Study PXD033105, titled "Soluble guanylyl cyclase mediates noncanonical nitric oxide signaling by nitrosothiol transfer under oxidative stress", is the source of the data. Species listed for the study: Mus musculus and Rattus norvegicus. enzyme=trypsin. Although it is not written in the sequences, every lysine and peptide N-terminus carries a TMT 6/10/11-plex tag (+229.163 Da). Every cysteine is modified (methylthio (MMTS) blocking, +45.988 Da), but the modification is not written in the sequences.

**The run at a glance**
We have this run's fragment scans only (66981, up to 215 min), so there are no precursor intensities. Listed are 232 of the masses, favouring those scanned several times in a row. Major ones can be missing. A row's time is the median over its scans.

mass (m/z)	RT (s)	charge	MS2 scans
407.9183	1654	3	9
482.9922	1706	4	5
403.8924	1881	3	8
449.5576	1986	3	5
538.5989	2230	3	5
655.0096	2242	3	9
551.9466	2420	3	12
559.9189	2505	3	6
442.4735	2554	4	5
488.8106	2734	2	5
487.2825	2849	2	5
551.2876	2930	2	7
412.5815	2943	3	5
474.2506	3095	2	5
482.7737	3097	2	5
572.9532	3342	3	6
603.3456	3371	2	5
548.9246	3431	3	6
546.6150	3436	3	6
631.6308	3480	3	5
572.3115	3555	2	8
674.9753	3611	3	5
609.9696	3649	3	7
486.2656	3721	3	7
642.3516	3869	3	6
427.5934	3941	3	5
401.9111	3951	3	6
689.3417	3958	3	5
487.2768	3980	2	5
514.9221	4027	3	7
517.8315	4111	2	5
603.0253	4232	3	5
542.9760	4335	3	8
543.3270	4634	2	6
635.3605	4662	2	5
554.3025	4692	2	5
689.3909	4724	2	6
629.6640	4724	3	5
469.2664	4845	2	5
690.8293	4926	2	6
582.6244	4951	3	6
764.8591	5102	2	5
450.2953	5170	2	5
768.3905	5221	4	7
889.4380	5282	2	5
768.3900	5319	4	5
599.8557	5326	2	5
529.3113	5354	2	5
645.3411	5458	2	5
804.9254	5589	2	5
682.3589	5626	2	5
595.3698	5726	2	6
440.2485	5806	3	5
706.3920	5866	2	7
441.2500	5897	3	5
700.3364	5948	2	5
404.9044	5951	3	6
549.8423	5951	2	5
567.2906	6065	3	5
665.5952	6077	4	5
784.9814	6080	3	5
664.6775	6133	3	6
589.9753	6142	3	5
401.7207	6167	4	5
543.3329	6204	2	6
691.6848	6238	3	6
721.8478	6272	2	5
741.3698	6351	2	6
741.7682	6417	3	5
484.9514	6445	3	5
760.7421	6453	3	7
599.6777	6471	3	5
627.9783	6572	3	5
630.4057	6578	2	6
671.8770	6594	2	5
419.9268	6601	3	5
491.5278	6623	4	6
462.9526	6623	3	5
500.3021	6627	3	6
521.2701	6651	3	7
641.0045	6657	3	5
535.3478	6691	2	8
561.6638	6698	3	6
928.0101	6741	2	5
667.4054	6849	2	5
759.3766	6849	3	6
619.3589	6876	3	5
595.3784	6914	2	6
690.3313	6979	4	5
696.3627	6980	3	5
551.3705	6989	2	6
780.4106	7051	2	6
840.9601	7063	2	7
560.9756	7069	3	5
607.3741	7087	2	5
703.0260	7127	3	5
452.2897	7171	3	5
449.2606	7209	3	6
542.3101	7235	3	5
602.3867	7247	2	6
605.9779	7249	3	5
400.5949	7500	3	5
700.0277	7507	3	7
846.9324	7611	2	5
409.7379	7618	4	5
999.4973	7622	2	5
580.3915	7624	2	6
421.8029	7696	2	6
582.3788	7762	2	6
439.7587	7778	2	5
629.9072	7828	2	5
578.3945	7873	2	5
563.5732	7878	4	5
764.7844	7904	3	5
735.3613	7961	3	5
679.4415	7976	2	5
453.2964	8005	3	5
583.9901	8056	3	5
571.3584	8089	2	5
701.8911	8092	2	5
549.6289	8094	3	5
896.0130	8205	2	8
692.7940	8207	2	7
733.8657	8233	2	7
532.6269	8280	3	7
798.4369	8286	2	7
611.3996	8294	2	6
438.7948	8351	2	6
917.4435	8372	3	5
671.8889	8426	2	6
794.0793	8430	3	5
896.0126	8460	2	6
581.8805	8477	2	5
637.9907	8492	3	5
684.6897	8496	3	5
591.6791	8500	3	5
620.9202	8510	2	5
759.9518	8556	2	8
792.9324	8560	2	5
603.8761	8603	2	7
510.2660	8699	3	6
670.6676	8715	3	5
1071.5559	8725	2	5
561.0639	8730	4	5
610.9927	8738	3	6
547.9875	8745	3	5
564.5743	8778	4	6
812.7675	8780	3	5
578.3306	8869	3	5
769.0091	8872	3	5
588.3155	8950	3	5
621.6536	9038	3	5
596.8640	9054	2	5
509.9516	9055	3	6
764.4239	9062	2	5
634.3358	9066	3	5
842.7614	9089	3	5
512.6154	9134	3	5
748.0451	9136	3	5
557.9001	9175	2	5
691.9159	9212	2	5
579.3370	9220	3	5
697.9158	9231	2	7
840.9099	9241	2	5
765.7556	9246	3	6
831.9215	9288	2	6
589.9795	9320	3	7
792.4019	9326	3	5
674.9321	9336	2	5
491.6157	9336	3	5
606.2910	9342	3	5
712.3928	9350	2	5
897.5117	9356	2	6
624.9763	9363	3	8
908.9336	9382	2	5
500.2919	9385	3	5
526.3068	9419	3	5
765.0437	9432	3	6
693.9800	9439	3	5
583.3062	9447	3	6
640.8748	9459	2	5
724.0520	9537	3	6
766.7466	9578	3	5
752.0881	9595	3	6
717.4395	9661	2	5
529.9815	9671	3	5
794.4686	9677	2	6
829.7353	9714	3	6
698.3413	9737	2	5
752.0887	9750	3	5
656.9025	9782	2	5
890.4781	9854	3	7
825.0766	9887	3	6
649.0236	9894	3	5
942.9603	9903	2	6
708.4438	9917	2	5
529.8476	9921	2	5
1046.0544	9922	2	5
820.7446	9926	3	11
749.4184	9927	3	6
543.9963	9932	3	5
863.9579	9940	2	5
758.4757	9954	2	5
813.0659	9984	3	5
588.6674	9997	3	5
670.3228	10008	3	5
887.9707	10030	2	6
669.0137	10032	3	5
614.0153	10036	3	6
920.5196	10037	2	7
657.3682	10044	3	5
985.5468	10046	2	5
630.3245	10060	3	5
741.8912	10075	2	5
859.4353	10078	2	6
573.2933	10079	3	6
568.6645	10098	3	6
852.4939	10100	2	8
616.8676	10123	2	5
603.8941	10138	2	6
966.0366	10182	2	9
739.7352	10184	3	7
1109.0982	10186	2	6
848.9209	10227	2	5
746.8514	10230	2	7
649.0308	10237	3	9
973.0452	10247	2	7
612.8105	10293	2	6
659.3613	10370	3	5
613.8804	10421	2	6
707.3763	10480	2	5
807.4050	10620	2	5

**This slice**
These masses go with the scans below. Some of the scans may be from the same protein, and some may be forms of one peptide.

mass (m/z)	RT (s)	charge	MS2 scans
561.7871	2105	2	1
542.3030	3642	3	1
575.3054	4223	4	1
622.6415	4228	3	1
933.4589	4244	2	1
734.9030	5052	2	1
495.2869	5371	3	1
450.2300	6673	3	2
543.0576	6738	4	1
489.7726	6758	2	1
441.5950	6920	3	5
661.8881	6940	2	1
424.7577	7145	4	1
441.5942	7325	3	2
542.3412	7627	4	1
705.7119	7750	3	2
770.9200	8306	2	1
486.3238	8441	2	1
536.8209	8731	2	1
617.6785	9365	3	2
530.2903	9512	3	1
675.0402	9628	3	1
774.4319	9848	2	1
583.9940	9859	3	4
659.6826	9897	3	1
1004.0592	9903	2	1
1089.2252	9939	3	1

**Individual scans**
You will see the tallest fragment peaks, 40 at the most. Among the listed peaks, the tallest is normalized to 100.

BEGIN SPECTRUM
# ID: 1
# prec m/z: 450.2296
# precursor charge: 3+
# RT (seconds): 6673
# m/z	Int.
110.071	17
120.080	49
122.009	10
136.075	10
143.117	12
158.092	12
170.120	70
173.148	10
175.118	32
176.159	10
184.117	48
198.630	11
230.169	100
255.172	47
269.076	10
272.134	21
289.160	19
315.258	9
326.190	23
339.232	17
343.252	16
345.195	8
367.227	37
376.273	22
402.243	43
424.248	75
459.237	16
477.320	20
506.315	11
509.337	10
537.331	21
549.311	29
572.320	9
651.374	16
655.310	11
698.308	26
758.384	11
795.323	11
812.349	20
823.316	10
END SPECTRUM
Call: HGINCFINR (confident, 99%)
Identified fragments: 110.071 is immonium H | 120.080 is immonium F | 158.092 is y1-NH3 | 175.118 is y1 | 184.117 is b1^2 | 230.169 is intact tag | 272.134 is y2-NH3 | 289.160 is y2 | 326.190 is b4^2 | 339.232 is a1 | 367.227 is b1 | 402.243 is y3 | 424.248 is b2 | 509.337 is a3 | 537.331 is b3 | 549.311 is y4 | 651.374 is b4 | 698.308 is y5 | 795.323 is y6-NH3 | 812.349 is y6

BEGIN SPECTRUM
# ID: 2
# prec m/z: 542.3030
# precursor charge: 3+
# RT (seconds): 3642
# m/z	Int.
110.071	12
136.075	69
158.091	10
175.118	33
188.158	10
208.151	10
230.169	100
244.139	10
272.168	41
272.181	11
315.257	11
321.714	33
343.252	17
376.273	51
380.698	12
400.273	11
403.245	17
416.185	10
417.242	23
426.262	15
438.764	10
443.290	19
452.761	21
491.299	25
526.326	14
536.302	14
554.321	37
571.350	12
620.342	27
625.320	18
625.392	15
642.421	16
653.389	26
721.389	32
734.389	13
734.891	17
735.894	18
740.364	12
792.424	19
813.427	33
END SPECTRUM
Call: RGQVYATEDK (confident, 99%)
Identified fragments: 136.075 is immonium Y | 230.169 is intact tag | 376.273 is y1 | 417.242 is b5^2 | 426.262 is b2-NH3 | 443.290 is b2 | 452.761 is b6^2 | 491.299 is y2 | 536.302 is parent-H2O^3 | 554.321 is b3-NH3 | 571.350 is b3 | 620.342 is y3 | 625.320 is b9^2 | 653.389 is b4-NH3 | 721.389 is y4 | 792.424 is y5

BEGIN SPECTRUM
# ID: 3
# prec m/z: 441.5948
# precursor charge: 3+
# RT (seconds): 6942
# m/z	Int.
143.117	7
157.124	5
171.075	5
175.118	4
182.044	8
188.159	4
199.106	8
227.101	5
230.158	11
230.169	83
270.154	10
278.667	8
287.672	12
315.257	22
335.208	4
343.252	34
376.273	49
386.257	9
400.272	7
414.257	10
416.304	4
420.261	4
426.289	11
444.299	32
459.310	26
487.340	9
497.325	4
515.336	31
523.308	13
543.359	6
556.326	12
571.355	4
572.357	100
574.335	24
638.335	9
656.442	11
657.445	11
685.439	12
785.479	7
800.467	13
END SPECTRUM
Call: ITAGLDM(ox)K (confident, 99%)
Identified fragments: 230.169 is intact tag | 270.154 is y5^3 | 315.257 is a1 | 343.252 is b1 | 376.273 is y1 | 416.304 is a2 | 420.261 is parent-CH4SO^3 | 426.289 is b2-H2O | 444.299 is b2 | 459.310 is y2-CH4SO | 487.340 is a3 | 497.325 is b3-H2O | 515.336 is b3 | 523.308 is y2 | 572.357 is b4 | 574.335 is y3-CH4SO | 638.335 is y3 | 657.445 is a5 | 685.439 is b5 | 800.467 is b6

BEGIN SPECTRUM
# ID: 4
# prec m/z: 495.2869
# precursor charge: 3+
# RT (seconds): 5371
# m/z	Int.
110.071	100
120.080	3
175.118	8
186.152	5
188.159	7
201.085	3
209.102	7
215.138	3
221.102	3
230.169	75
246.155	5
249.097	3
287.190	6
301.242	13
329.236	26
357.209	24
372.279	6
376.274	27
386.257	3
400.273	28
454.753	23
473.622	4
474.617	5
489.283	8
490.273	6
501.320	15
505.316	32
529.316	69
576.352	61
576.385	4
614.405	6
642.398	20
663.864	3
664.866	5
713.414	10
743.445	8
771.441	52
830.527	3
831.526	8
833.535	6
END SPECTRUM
Call: VAEIEHAEK (confident, 99%)
Identified fragments: 110.071 is immonium H | 201.085 is internal-AE | 209.102 is internal-HA | 230.169 is intact tag | 301.242 is a1 | 329.236 is b1 | 357.209 is y4^2 | 372.279 is a2 | 376.274 is y1 | 400.273 is b2 | 454.753 is b6^2 | 489.283 is parent-H2O^3 | 490.273 is b7^2 | 501.320 is a3 | 505.316 is y2 | 529.316 is b3 | 576.352 is y3 | 614.405 is a4 | 642.398 is b4 | 713.414 is y4 | 743.445 is a5 | 771.441 is b5

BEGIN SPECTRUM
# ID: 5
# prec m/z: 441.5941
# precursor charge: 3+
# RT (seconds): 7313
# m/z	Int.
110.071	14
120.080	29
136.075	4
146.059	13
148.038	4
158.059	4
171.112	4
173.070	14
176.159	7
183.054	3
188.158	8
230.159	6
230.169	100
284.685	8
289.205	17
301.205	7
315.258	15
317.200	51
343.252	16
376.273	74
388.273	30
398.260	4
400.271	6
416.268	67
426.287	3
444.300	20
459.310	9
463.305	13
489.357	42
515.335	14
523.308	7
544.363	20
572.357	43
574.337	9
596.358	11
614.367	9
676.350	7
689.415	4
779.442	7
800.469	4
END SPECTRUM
The same precursor as scan 3, but 6 min later. Recurring here: that scan's b1, b2, b3, b4, b6, y1 and y2.
Call: ITAGLDM(ox)K (confident, 99%)
Identified fragments: 230.169 is intact tag | 315.258 is a1 | 343.252 is b1 | 376.273 is y1 | 426.287 is b2-H2O | 444.300 is b2 | 459.310 is y2-CH4SO | 515.335 is b3 | 523.308 is y2 | 544.363 is a4 | 572.357 is b4 | 574.337 is y3-CH4SO | 800.469 is b6

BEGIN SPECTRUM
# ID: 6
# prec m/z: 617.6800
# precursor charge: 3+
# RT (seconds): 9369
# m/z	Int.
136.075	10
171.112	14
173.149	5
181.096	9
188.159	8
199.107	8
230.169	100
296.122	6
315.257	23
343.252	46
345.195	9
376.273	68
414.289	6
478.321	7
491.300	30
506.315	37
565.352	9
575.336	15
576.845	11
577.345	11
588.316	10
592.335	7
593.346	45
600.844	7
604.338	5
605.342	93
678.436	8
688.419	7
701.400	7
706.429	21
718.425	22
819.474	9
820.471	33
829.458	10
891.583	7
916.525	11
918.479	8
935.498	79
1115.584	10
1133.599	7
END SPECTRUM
Call: LYSLNDPTLNDK (confident, 99%)
Identified fragments: 136.075 is immonium Y | 171.112 is internal-PT-CO | 181.096 is internal-PT-H2O | 199.107 is internal-PT | 230.169 is intact tag | 315.257 is a1 | 343.252 is b1 | 376.273 is y1 | 478.321 is a2 | 491.300 is y2 | 506.315 is b2 | 565.352 is a3 | 575.336 is b3-H2O | 588.316 is y3-NH3 | 593.346 is b3 | 605.342 is y3 | 678.436 is a4 | 688.419 is b4-H2O | 701.400 is y4-NH3 | 706.429 is b4 | 718.425 is y4 | 819.474 is y5 | 820.471 is b5 | 916.525 is y6 | 918.479 is b6-NH3 | 935.498 is b6 | 1115.584 is b8-H2O | 1133.599 is b8

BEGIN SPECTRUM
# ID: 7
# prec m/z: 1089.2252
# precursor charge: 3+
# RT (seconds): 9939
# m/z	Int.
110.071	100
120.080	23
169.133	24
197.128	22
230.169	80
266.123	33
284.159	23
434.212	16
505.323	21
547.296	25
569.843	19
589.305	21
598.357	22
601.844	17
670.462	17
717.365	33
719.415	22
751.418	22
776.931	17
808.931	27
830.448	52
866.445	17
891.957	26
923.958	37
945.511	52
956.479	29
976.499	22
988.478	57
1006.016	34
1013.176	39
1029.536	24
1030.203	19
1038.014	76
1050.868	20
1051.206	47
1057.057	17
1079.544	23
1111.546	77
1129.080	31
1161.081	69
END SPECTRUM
Call: M(ox)KPIEEGLEDDDEVFVPVSPAHQLP (probable, 90%)
Identified fragments: 110.071 is immonium H | 120.080 is immonium F | 169.133 is internal-VP-CO | 197.128 is internal-VP | 230.169 is intact tag | 266.123 is internal-HQ | 284.159 is internal-PVS | 434.212 is internal-PAHQ | 547.296 is internal-PAHQL | 589.305 is internal-PVSPAH | 601.844 is b6^2 | 670.462 is b2-CH4SO | 751.418 is b9^2 | 808.931 is b10^2 | 830.448 is y8-H2O | 866.445 is b11^2 | 923.958 is b12^2 | 945.511 is y9 | 988.478 is b13^2 | 1038.014 is b14^2 | 1111.546 is b15^2 | 1161.081 is b16^2

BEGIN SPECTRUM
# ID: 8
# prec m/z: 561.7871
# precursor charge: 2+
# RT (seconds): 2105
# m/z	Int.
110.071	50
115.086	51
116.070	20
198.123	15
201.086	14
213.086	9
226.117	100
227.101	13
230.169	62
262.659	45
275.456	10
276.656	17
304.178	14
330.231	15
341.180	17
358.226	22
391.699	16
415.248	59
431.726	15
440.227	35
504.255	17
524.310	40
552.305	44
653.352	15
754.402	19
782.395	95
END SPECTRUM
Call: QGHTEPQP (confident, 99%)
Identified fragments: 110.071 is immonium H | 116.070 is y1 | 226.117 is y2-H2O | 227.101 is y2-NH3 | 230.169 is intact tag | 330.231 is a1 | 341.180 is y3 | 358.226 is b1 | 391.699 is b5^2 | 415.248 is b2 | 440.227 is b6^2 | 504.255 is b7^2 | 524.310 is a3 | 552.305 is b3 | 653.352 is b4 | 754.402 is a5 | 782.395 is b5

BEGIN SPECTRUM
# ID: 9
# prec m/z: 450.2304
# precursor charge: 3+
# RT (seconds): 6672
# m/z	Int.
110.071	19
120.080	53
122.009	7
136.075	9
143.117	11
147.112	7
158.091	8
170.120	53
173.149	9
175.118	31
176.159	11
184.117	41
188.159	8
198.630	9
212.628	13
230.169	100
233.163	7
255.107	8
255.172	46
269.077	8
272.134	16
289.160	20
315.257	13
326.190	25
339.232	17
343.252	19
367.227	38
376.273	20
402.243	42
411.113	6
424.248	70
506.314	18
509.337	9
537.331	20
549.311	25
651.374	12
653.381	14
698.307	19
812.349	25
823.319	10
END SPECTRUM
Same precursor as scan 1 and at about the same time. Shared peaks include scan 1's b4, b4^2, y1, y2, y3, y4, y5 and y6.
Call: HGINCFINR (confident, 99%)
Identified fragments: 110.071 is immonium H | 120.080 is immonium F | 158.091 is y1-NH3 | 175.118 is y1 | 184.117 is b1^2 | 212.628 is b2^2 | 230.169 is intact tag | 272.134 is y2-NH3 | 289.160 is y2 | 326.190 is b4^2 | 339.232 is a1 | 367.227 is b1 | 402.243 is y3 | 411.113 is internal-NCF | 424.248 is b2 | 509.337 is a3 | 537.331 is b3 | 549.311 is y4 | 651.374 is b4 | 698.307 is y5 | 812.349 is y6

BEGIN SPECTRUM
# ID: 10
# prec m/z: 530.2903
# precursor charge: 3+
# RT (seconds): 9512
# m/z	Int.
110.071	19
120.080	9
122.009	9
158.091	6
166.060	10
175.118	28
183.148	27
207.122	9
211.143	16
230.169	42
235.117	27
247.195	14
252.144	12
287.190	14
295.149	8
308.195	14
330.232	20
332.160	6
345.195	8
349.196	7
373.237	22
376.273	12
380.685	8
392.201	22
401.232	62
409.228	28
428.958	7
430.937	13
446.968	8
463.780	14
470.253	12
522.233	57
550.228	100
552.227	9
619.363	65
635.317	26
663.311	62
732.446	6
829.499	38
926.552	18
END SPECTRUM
Call: GNCLPPLPLPHR (confident, 99%)
Identified fragments: 110.071 is immonium H | 158.091 is y1-NH3 | 175.118 is y1 | 183.148 is internal-LP-CO | 207.122 is internal-PH-CO | 211.143 is internal-LP | 230.169 is intact tag | 235.117 is internal-PH | 287.190 is b1 | 295.149 is y2-NH3 | 308.195 is internal-LPP | 373.237 is a2 | 392.201 is y3-NH3 | 401.232 is b2 | 409.228 is y3 | 463.780 is y8^2 | 522.233 is a3 | 550.228 is b3 | 619.363 is y5 | 635.317 is a4 | 663.311 is b4 | 732.446 is y6 | 829.499 is y7 | 926.552 is y8

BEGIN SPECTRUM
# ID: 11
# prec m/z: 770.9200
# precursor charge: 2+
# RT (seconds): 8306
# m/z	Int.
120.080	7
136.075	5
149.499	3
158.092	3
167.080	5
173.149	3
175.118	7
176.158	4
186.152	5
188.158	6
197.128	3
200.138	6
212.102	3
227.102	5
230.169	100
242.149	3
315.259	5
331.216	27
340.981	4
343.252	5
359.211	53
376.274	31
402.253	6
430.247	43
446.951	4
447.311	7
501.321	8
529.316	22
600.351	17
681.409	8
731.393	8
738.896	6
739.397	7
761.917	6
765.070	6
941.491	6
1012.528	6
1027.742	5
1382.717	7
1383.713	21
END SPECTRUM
Call: EAVAMESFAK (confident, 99%)
Identified fragments: 120.080 is immonium F | 230.169 is intact tag | 242.149 is internal-AVA | 331.216 is a1 | 359.211 is b1 | 376.274 is y1 | 402.253 is a2 | 430.247 is b2 | 447.311 is y2 | 501.321 is a3 | 529.316 is b3 | 600.351 is b4 | 681.409 is y4 | 731.393 is b5 | 761.917 is parent-H2O^2 | 941.491 is y6 | 1012.528 is y7

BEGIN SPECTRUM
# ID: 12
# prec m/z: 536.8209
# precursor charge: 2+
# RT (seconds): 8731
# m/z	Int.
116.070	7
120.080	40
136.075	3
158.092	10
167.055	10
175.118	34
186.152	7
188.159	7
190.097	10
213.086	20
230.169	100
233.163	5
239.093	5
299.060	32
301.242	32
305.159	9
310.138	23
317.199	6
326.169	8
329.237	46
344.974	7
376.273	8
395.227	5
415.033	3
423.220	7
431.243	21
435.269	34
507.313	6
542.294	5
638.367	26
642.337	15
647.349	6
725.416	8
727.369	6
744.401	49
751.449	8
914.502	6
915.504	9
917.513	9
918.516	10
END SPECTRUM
Call: VPPDLFR (confident, 98%)
Identified fragments: 120.080 is immonium F | 158.092 is y1-NH3 | 175.118 is y1 | 213.086 is internal-PD | 230.169 is intact tag | 301.242 is a1 | 305.159 is y2-NH3 | 310.138 is internal-PPD | 326.169 is internal-PDL | 329.237 is b1 | 423.220 is internal-PPDL | 435.269 is y3 | 638.367 is b4 | 647.349 is y5 | 727.369 is y6-NH3 | 744.401 is y6 | 751.449 is b5

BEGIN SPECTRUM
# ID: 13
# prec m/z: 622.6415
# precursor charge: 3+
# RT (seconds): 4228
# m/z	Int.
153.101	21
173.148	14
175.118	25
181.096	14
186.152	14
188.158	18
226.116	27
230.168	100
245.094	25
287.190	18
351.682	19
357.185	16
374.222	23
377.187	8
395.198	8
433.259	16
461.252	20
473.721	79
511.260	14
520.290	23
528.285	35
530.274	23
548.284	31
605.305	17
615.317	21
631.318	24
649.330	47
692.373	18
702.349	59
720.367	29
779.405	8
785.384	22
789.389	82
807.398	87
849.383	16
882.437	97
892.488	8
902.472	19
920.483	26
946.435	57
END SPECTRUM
Call: GSSSTASLPM(ox)SSPQQR (confident, 99%)
Identified fragments: 175.118 is y1 | 226.116 is internal-PQ | 230.168 is intact tag | 245.094 is internal-PM(ox) | 287.190 is b1 | 351.682 is y6^2 | 374.222 is b2 | 433.259 is a3 | 461.252 is b3 | 473.721 is y8^2 | 511.260 is y4-NH3 | 520.290 is a4 | 528.285 is y4 | 530.274 is b4-H2O | 548.284 is b4 | 615.317 is y5 | 631.318 is b5-H2O | 649.330 is b5 | 692.373 is a6 | 702.349 is y6 | 720.367 is b6 | 779.405 is a7 | 785.384 is y7-CH4SO | 789.389 is b7-H2O | 807.398 is b7 | 849.383 is y7 | 882.437 is y8-CH4SO | 892.488 is a8 | 902.472 is b8-H2O | 920.483 is b8 | 946.435 is y8

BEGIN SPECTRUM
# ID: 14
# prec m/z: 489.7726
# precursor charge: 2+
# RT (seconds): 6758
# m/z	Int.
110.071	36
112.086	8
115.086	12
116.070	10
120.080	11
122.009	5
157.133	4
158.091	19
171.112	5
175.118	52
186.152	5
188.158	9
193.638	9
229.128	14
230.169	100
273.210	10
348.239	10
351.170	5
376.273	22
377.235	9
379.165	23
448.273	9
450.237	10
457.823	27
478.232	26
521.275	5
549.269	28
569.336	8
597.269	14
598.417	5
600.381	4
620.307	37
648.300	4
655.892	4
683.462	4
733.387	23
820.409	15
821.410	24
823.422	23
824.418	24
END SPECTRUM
Call: CVAALAR (confident, 99%)
Identified fragments: 112.086 is immonium R-NH3 | 158.091 is y1-NH3 | 175.118 is y1 | 229.128 is y2-NH3 | 230.169 is intact tag | 351.170 is a1 | 379.165 is b1 | 450.237 is a2 | 478.232 is b2 | 521.275 is a3 | 549.269 is b3 | 600.381 is y6 | 620.307 is b4 | 733.387 is b5

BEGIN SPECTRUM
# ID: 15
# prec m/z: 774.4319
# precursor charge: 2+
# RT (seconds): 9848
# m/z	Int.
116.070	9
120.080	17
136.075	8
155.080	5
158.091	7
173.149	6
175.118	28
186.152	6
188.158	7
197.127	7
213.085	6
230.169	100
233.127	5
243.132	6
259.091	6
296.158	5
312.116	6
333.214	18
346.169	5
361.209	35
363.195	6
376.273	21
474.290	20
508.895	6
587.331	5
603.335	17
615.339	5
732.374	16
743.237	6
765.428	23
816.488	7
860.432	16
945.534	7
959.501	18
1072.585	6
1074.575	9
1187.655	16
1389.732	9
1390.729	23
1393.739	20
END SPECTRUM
Call: MIEEAGVIISTR (confident, 99%)
Identified fragments: 158.091 is y1-NH3 | 175.118 is y1 | 230.169 is intact tag | 243.132 is internal-IE | 259.091 is internal-EE | 333.214 is a1 | 346.169 is y3-NH3 | 361.209 is b1 | 363.195 is y3 | 474.290 is b2 | 603.335 is b3 | 732.374 is b4 | 765.428 is parent-H2O^2 | 816.488 is y8 | 860.432 is b6 | 945.534 is y9 | 959.501 is b7 | 1072.585 is b8 | 1074.575 is y10 | 1187.655 is y11

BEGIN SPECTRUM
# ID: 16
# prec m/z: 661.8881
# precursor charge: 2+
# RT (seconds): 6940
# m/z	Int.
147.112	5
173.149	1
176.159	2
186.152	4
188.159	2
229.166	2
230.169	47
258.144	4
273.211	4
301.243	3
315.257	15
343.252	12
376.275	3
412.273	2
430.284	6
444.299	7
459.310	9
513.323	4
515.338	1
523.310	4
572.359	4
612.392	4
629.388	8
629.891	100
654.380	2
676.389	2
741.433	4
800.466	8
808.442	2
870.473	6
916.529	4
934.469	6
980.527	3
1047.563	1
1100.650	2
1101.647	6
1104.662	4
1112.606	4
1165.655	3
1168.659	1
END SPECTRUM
Same neutral mass as scan 3, at another charge and at about the same time. Recurring here: scan 3's b1, b2, b3, b4, b6, y1 and y2.
Call: ITAGLDM(ox)K (confident, 99%)
Identified fragments: 230.169 is intact tag | 315.257 is a1 | 343.252 is b1 | 376.275 is y1 | 444.299 is b2 | 459.310 is y2-CH4SO | 515.338 is b3 | 523.310 is y2 | 572.359 is b4 | 629.891 is parent-CH4SO^2 | 800.466 is b6 | 808.442 is y5 | 916.529 is y7-CH4SO | 980.527 is y7

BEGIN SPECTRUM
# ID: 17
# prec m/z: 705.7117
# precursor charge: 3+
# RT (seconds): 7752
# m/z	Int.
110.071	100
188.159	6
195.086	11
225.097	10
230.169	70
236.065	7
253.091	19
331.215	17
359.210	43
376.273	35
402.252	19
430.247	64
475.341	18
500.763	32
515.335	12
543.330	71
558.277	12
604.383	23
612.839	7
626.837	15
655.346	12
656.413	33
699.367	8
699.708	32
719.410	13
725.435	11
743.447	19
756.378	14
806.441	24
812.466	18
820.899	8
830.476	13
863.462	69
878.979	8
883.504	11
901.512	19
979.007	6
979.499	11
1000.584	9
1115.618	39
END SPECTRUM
Call: EALLSSAVDHGSDEVK (confident, 99%)
Identified fragments: 110.071 is immonium H | 195.086 is internal-HG | 225.097 is internal-DH-CO | 230.169 is intact tag | 253.091 is internal-DH | 331.215 is a1 | 359.210 is b1 | 376.273 is y1 | 402.252 is a2 | 430.247 is b2 | 475.341 is y2 | 500.763 is y7^2 | 515.335 is a3 | 543.330 is b3 | 558.277 is y8^2 | 604.383 is y3 | 626.837 is b10^2 | 655.346 is b11^2 | 656.413 is b4 | 699.708 is parent-H2O^3 | 719.410 is y4 | 725.435 is b5-H2O | 743.447 is b5 | 756.378 is b13^2 | 806.441 is y5 | 812.466 is b6-H2O | 820.899 is b14^2 | 830.476 is b6 | 863.462 is y6 | 883.504 is b7-H2O | 901.512 is b7 | 1000.584 is b8 | 1115.618 is b9

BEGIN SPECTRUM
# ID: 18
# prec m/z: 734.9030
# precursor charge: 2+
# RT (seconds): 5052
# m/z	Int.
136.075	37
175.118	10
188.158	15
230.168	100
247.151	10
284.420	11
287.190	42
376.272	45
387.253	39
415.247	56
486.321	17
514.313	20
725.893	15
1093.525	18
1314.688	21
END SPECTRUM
Compared with scan 2, the neutral mass is about 156.10 Da lighter. Recurring here: scan 2's y1. Moved by the same mass: scan 2's b2 to 287.190 (b1 here), b3 to 415.247 (b2 here).
Call: GQVYATEDK (confident, 98%)
Identified fragments: 136.075 is immonium Y | 230.168 is intact tag | 287.190 is b1 | 376.272 is y1 | 387.253 is a2 | 415.247 is b2 | 486.321 is a3 | 514.313 is b3 | 725.893 is parent-H2O^2 | 1093.525 is b8

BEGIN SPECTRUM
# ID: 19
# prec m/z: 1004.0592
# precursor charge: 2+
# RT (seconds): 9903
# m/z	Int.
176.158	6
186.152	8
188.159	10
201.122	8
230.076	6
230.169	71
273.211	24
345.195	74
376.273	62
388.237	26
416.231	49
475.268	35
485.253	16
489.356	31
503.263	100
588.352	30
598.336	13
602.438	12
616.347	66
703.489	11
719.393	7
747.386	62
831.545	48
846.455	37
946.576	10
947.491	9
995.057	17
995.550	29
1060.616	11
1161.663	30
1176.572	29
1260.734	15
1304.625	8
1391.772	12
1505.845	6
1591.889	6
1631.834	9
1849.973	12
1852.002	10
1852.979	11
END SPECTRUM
Call: DASLMVTNDGATILK (confident, 99%)
Identified fragments: 201.122 is internal-SL | 230.076 is internal-ND | 230.169 is intact tag | 345.195 is b1 | 376.273 is y1 | 388.237 is a2 | 416.231 is b2 | 475.268 is a3 | 485.253 is b3-H2O | 489.356 is y2 | 503.263 is b3 | 588.352 is a4 | 598.336 is b4-H2O | 602.438 is y3 | 616.347 is b4 | 703.489 is y4 | 719.393 is a5 | 747.386 is b5 | 831.545 is y6 | 846.455 is b6 | 946.576 is y7 | 947.491 is b7 | 995.057 is parent-H2O^2 | 995.550 is parent-NH3^2 | 1060.616 is y8 | 1161.663 is y9 | 1176.572 is b9 | 1260.734 is y10 | 1304.625 is b11 | 1391.772 is y11 | 1591.889 is y13 | 1631.834 is b14

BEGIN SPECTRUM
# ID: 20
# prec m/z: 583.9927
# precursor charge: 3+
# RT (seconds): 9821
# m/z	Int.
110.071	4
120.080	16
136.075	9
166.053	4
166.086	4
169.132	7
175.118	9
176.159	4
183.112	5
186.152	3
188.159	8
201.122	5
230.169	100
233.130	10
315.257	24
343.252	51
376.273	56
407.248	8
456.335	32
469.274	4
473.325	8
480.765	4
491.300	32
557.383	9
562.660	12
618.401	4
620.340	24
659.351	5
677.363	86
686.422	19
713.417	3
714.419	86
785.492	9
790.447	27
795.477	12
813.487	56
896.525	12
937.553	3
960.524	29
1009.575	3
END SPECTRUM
Call: LIEEVM(ox)IGEDK (confident, 99%)
Identified fragments: 230.169 is intact tag | 315.257 is a1 | 343.252 is b1 | 376.273 is y1 | 456.335 is b2 | 491.300 is y2 | 557.383 is a3 | 562.660 is parent-CH4SO^3 | 620.340 is y3 | 659.351 is y4-H2O | 677.363 is y4 | 686.422 is a4 | 714.419 is b4 | 785.492 is a5 | 790.447 is y5 | 795.477 is b5-H2O | 813.487 is b5 | 896.525 is b6-CH4SO | 960.524 is b6

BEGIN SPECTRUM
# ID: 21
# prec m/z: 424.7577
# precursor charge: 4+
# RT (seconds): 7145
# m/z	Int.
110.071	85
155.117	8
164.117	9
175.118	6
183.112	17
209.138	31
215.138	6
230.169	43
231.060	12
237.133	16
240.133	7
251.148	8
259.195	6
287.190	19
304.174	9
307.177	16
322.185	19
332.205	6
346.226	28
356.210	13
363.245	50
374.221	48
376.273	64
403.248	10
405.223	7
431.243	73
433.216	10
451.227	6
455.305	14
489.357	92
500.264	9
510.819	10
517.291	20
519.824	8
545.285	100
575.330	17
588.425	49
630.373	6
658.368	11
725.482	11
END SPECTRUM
Call: GSGNLEAIHVIK (confident, 99%)
Identified fragments: 110.071 is immonium H | 209.138 is internal-HV-CO | 230.169 is intact tag | 237.133 is internal-HV | 251.148 is internal-IH | 259.195 is a1 | 287.190 is b1 | 322.185 is internal-AIH | 346.226 is a2 | 356.210 is b2-H2O | 363.245 is y4^2 | 374.221 is b2 | 376.273 is y1 | 403.248 is a3 | 431.243 is b3 | 451.227 is internal-EAIH | 455.305 is y6^2 | 489.357 is y2 | 510.819 is y7-H2O^2 | 517.291 is a4 | 519.824 is y7^2 | 545.285 is b4 | 588.425 is y3 | 630.373 is a5 | 658.368 is b5 | 725.482 is y4

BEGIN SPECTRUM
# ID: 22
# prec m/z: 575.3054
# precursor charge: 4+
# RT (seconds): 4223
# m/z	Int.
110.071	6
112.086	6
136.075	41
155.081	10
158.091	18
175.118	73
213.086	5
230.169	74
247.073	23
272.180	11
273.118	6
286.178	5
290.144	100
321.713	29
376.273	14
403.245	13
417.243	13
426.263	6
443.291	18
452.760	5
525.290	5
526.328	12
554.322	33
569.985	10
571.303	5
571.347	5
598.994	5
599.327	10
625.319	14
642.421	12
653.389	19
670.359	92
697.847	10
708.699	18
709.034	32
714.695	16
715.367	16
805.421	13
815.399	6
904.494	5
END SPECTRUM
Compared with scan 2, this peptide measures about 673.31 Da heavier. Shared peaks include scan 2's b2, b3, b5^2, b6^2 and b9^2.
Call: RGQVYATEDKTSVDDR (confident, 99%)
Identified fragments: 112.086 is immonium R-NH3 | 136.075 is immonium Y | 158.091 is y1-NH3 | 175.118 is y1 | 230.169 is intact tag | 273.118 is y2-NH3 | 286.178 is b3^2 | 290.144 is y2 | 417.243 is b5^2 | 426.263 is b2-NH3 | 443.291 is b2 | 452.760 is b6^2 | 525.290 is y7^2 | 554.322 is b3-NH3 | 569.985 is b11^3 | 571.347 is b3 | 598.994 is b12^3 | 599.327 is b12^3 iso1 | 625.319 is b9^2 | 653.389 is b4-NH3 | 670.359 is b14^3 | 697.847 is y10^2 | 708.699 is b15^3 | 709.034 is b15^3 iso1

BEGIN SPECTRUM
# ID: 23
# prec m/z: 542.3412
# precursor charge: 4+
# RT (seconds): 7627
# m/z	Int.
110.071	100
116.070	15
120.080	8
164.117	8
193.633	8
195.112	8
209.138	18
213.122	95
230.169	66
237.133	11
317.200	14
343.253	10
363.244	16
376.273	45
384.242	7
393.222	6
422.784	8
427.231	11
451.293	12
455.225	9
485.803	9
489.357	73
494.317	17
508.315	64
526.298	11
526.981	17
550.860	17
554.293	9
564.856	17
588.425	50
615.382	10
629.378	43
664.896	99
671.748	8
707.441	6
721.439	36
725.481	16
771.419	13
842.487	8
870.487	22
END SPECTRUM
Relative to scan 21, this peptide measures about 470.33 Da heavier. Shared peaks include that scan's y1, y2, y3, y4 and y4^2.
Call: LKGSGNLEAIHVIK (confident, 99%)
Identified fragments: 110.071 is immonium H | 209.138 is internal-HV-CO | 230.169 is intact tag | 237.133 is internal-HV | 343.253 is b1 | 363.244 is y4^2 | 376.273 is y1 | 422.784 is b4^2 | 451.293 is b5^2 | 489.357 is y2 | 508.315 is b6^2 | 526.981 is b11^3 | 564.856 is b7^2 | 588.425 is y3 | 629.378 is b8^2 | 664.896 is b9^2 | 721.439 is b10^2 | 725.481 is y4

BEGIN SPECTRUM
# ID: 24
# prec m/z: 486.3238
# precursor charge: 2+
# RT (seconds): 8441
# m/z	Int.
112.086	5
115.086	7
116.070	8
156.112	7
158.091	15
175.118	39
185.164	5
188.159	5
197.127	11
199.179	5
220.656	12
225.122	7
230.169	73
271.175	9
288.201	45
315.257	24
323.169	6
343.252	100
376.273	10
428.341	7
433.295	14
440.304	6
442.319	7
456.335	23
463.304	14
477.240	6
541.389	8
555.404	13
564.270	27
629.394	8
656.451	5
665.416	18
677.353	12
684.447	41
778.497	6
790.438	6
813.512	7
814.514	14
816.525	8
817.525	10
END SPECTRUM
Call: none found

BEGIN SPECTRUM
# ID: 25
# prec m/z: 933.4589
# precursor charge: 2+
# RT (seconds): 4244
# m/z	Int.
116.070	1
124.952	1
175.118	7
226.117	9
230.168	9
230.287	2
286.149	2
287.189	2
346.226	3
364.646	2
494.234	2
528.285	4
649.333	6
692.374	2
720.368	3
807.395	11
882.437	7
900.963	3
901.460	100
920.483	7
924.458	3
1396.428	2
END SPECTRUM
Same neutral mass as scan 13, at another charge and at about the same time. Shared peaks include that scan's b1, b5, b6, b7, b8, y1 and y4.
Call: GSSSTASLPM(ox)SSPQQR (probable, 90%)
Identified fragments: 175.118 is y1 | 230.168 is intact tag | 286.149 is y2-NH3 | 287.189 is b1 | 346.226 is a2 | 528.285 is y4 | 649.333 is b5 | 692.374 is a6 | 720.368 is b6 | 807.395 is b7 | 882.437 is y8-CH4SO | 901.460 is parent-CH4SO^2 | 920.483 is b8 | 924.458 is parent-H2O^2

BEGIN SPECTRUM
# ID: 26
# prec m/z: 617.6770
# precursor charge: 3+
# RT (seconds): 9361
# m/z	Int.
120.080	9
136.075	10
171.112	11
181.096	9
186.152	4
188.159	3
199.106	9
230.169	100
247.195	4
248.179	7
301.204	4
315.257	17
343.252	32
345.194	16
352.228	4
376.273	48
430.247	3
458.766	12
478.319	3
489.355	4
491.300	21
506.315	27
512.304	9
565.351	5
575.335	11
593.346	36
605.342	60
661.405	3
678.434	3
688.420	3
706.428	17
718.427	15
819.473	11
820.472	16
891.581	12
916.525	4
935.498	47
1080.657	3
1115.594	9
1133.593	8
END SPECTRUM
The same precursor as scan 6 and at about the same time. Shared peaks include scan 6's b6, b8, y1, y2, y3, y4, y5 and y6.
Call: LYSLNDPTLNDK (confident, 99%)
Identified fragments: 136.075 is immonium Y | 171.112 is internal-PT-CO | 181.096 is internal-PT-H2O | 199.106 is internal-PT | 230.169 is intact tag | 315.257 is a1 | 343.252 is b1 | 376.273 is y1 | 458.766 is y6^2 | 478.319 is a2 | 491.300 is y2 | 506.315 is b2 | 565.351 is a3 | 575.335 is b3-H2O | 593.346 is b3 | 605.342 is y3 | 678.434 is a4 | 688.420 is b4-H2O | 706.428 is b4 | 718.427 is y4 | 819.473 is y5 | 820.472 is b5 | 916.525 is y6 | 935.498 is b6 | 1115.594 is b8-H2O | 1133.593 is b8

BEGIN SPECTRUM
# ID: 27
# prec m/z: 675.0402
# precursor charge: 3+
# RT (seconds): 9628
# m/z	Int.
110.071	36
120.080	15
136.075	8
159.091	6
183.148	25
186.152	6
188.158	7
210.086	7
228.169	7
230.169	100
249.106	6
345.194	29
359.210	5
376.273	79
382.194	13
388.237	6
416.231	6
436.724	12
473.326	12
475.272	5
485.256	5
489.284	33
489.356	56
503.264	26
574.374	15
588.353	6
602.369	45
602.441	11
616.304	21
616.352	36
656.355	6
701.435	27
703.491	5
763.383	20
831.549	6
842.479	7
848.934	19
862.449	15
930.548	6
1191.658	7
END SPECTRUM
Relative to scan 19, this peptide measures about 15.99 Da heavier. Recurring here: that scan's b2, b3, b4, y1, y2, y3, y4 and y6. Shifted by that mass: that scan's b5 to 763.383, b6 to 862.449.
Call: DASLM(ox)VTNDGATILK (confident, 99%)
Identified fragments: 230.169 is intact tag | 345.194 is b1 | 376.273 is y1 | 388.237 is a2 | 416.231 is b2 | 475.272 is a3 | 485.256 is b3-H2O | 489.356 is y2 | 503.264 is b3 | 588.353 is a4 | 602.441 is y3 | 616.352 is b4 | 703.491 is y4 | 763.383 is b5 | 831.549 is y6 | 862.449 is b6

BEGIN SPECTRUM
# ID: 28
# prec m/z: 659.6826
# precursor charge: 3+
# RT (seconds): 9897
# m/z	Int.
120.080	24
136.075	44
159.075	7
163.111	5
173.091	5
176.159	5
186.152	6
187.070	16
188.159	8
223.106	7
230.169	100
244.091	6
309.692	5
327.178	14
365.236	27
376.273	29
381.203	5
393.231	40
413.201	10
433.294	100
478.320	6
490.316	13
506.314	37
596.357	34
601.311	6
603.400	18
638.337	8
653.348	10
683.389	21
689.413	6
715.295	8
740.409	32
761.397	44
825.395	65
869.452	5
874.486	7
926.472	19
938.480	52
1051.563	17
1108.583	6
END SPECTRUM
Call: YLM(ox)GDLLGEGSYGK (confident, 99%)
Identified fragments: 136.075 is immonium Y | 159.075 is internal-GE-CO | 187.070 is internal-GE | 230.169 is intact tag | 244.091 is internal-GEG | 365.236 is a1 | 376.273 is y1 | 393.231 is b1 | 433.294 is y2 | 478.320 is a2 | 506.314 is b2 | 596.357 is y3 | 653.348 is b3 | 683.389 is y4 | 740.409 is y5 | 761.397 is b5-CH4SO | 825.395 is b5 | 869.452 is y6 | 874.486 is b6-CH4SO | 926.472 is y7 | 938.480 is b6 | 1051.563 is b7 | 1108.583 is b8

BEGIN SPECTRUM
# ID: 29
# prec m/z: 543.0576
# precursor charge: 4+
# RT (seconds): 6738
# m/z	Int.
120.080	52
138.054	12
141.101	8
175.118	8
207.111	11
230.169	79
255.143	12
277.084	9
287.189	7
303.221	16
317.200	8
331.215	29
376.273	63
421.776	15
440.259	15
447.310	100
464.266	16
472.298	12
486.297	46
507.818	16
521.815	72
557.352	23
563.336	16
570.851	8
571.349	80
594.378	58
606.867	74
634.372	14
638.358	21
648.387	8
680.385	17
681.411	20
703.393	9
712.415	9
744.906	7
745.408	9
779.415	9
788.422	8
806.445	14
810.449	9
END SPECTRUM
Relative to scan 11, the neutral mass is about 628.38 Da heavier. The peaks in common include scan 11's y1, y2 and y4.
Call: TPGKEAVAM(ox)ESFAK (confident, 99%)
Identified fragments: 120.080 is immonium F | 230.169 is intact tag | 277.084 is internal-M(ox)E | 303.221 is a1 | 331.215 is b1 | 376.273 is y1 | 421.776 is b4^2 | 447.310 is y2 | 486.297 is b5^2 | 521.815 is b6^2 | 571.349 is b7^2 | 594.378 is y3 | 606.867 is b8^2 | 680.385 is b9^2 | 681.411 is y4 | 712.415 is internal-PGKEA | 744.906 is b10^2 | 745.408 is b10^2 iso1 | 779.415 is b11-H2O^2 | 788.422 is b11^2 | 810.449 is y5

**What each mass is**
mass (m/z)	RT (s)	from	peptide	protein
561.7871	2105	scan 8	QGHTEPQP	Acot7
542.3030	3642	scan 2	RGQVYATEDK	Popdc1
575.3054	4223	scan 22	RGQVYATEDKTSVDDR	Popdc1
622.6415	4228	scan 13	GSSSTASLPM(ox)SSPQQR	Popdc1
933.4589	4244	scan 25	GSSSTASLPM(ox)SSPQQR	Popdc1
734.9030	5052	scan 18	GQVYATEDK	Popdc1
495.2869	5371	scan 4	VAEIEHAEK	Cct2
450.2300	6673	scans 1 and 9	HGINCFINR	Cct2
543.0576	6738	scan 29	TPGKEAVAM(ox)ESFAK	Cct2
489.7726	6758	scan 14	CVAALAR	Acot7
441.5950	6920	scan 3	ITAGLDM(ox)K	Cct2
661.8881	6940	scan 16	ITAGLDM(ox)K	Cct2
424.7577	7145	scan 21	GSGNLEAIHVIK	Cct2
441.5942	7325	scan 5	ITAGLDM(ox)K	Cct2
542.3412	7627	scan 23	LKGSGNLEAIHVIK	Cct2
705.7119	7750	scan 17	EALLSSAVDHGSDEVK	Cct2
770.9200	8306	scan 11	EAVAMESFAK	Cct2
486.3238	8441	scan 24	unknown	-
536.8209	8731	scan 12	VPPDLFR	Popdc1
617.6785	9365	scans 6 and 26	LYSLNDPTLNDK	Popdc1
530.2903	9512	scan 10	GNCLPPLPLPHR	Mrpl17
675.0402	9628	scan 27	DASLM(ox)VTNDGATILK	Cct2
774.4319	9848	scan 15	MIEEAGVIISTR	Acot7
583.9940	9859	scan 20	LIEEVM(ox)IGEDK	Cct2
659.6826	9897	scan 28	YLM(ox)GDLLGEGSYGK	Stk11
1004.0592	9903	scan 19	DASLMVTNDGATILK	Cct2
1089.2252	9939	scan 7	M(ox)KPIEEGLEDDDEVFVPVSPAHQLP	Popdc1

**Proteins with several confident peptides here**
- Scans 1, 3, 4, 5, 9, 11, 16, 17, 19, 20, 21, 23, 27 and 29: 10 peptides of T-complex protein 1 subunit beta (Cct2, Q5XIM9, Rattus norvegicus). These scans cover residues 58-72, 139-154, 190-203, 264-272, 285-293, 348-358, 428-441 and 474-481 of its 535 residues.
- Scans 2, 6, 7, 12, 13, 18, 22, 25 and 26: 7 peptides of Popeye domain-containing protein 1 (Popdc1, Q3BCU4, Rattus norvegicus). These scans cover residues 137-143, 157-172, 261-272, 312-327 and 332-356 of its 356 residues.
- Scans 8, 14 and 15: 3 peptides of Cytosolic acyl coenzyme A thioester hydrolase (Acot7, Q64559, Rattus norvegicus). These scans cover residues 80-91, 101-107 and 374-381 of its 381 residues.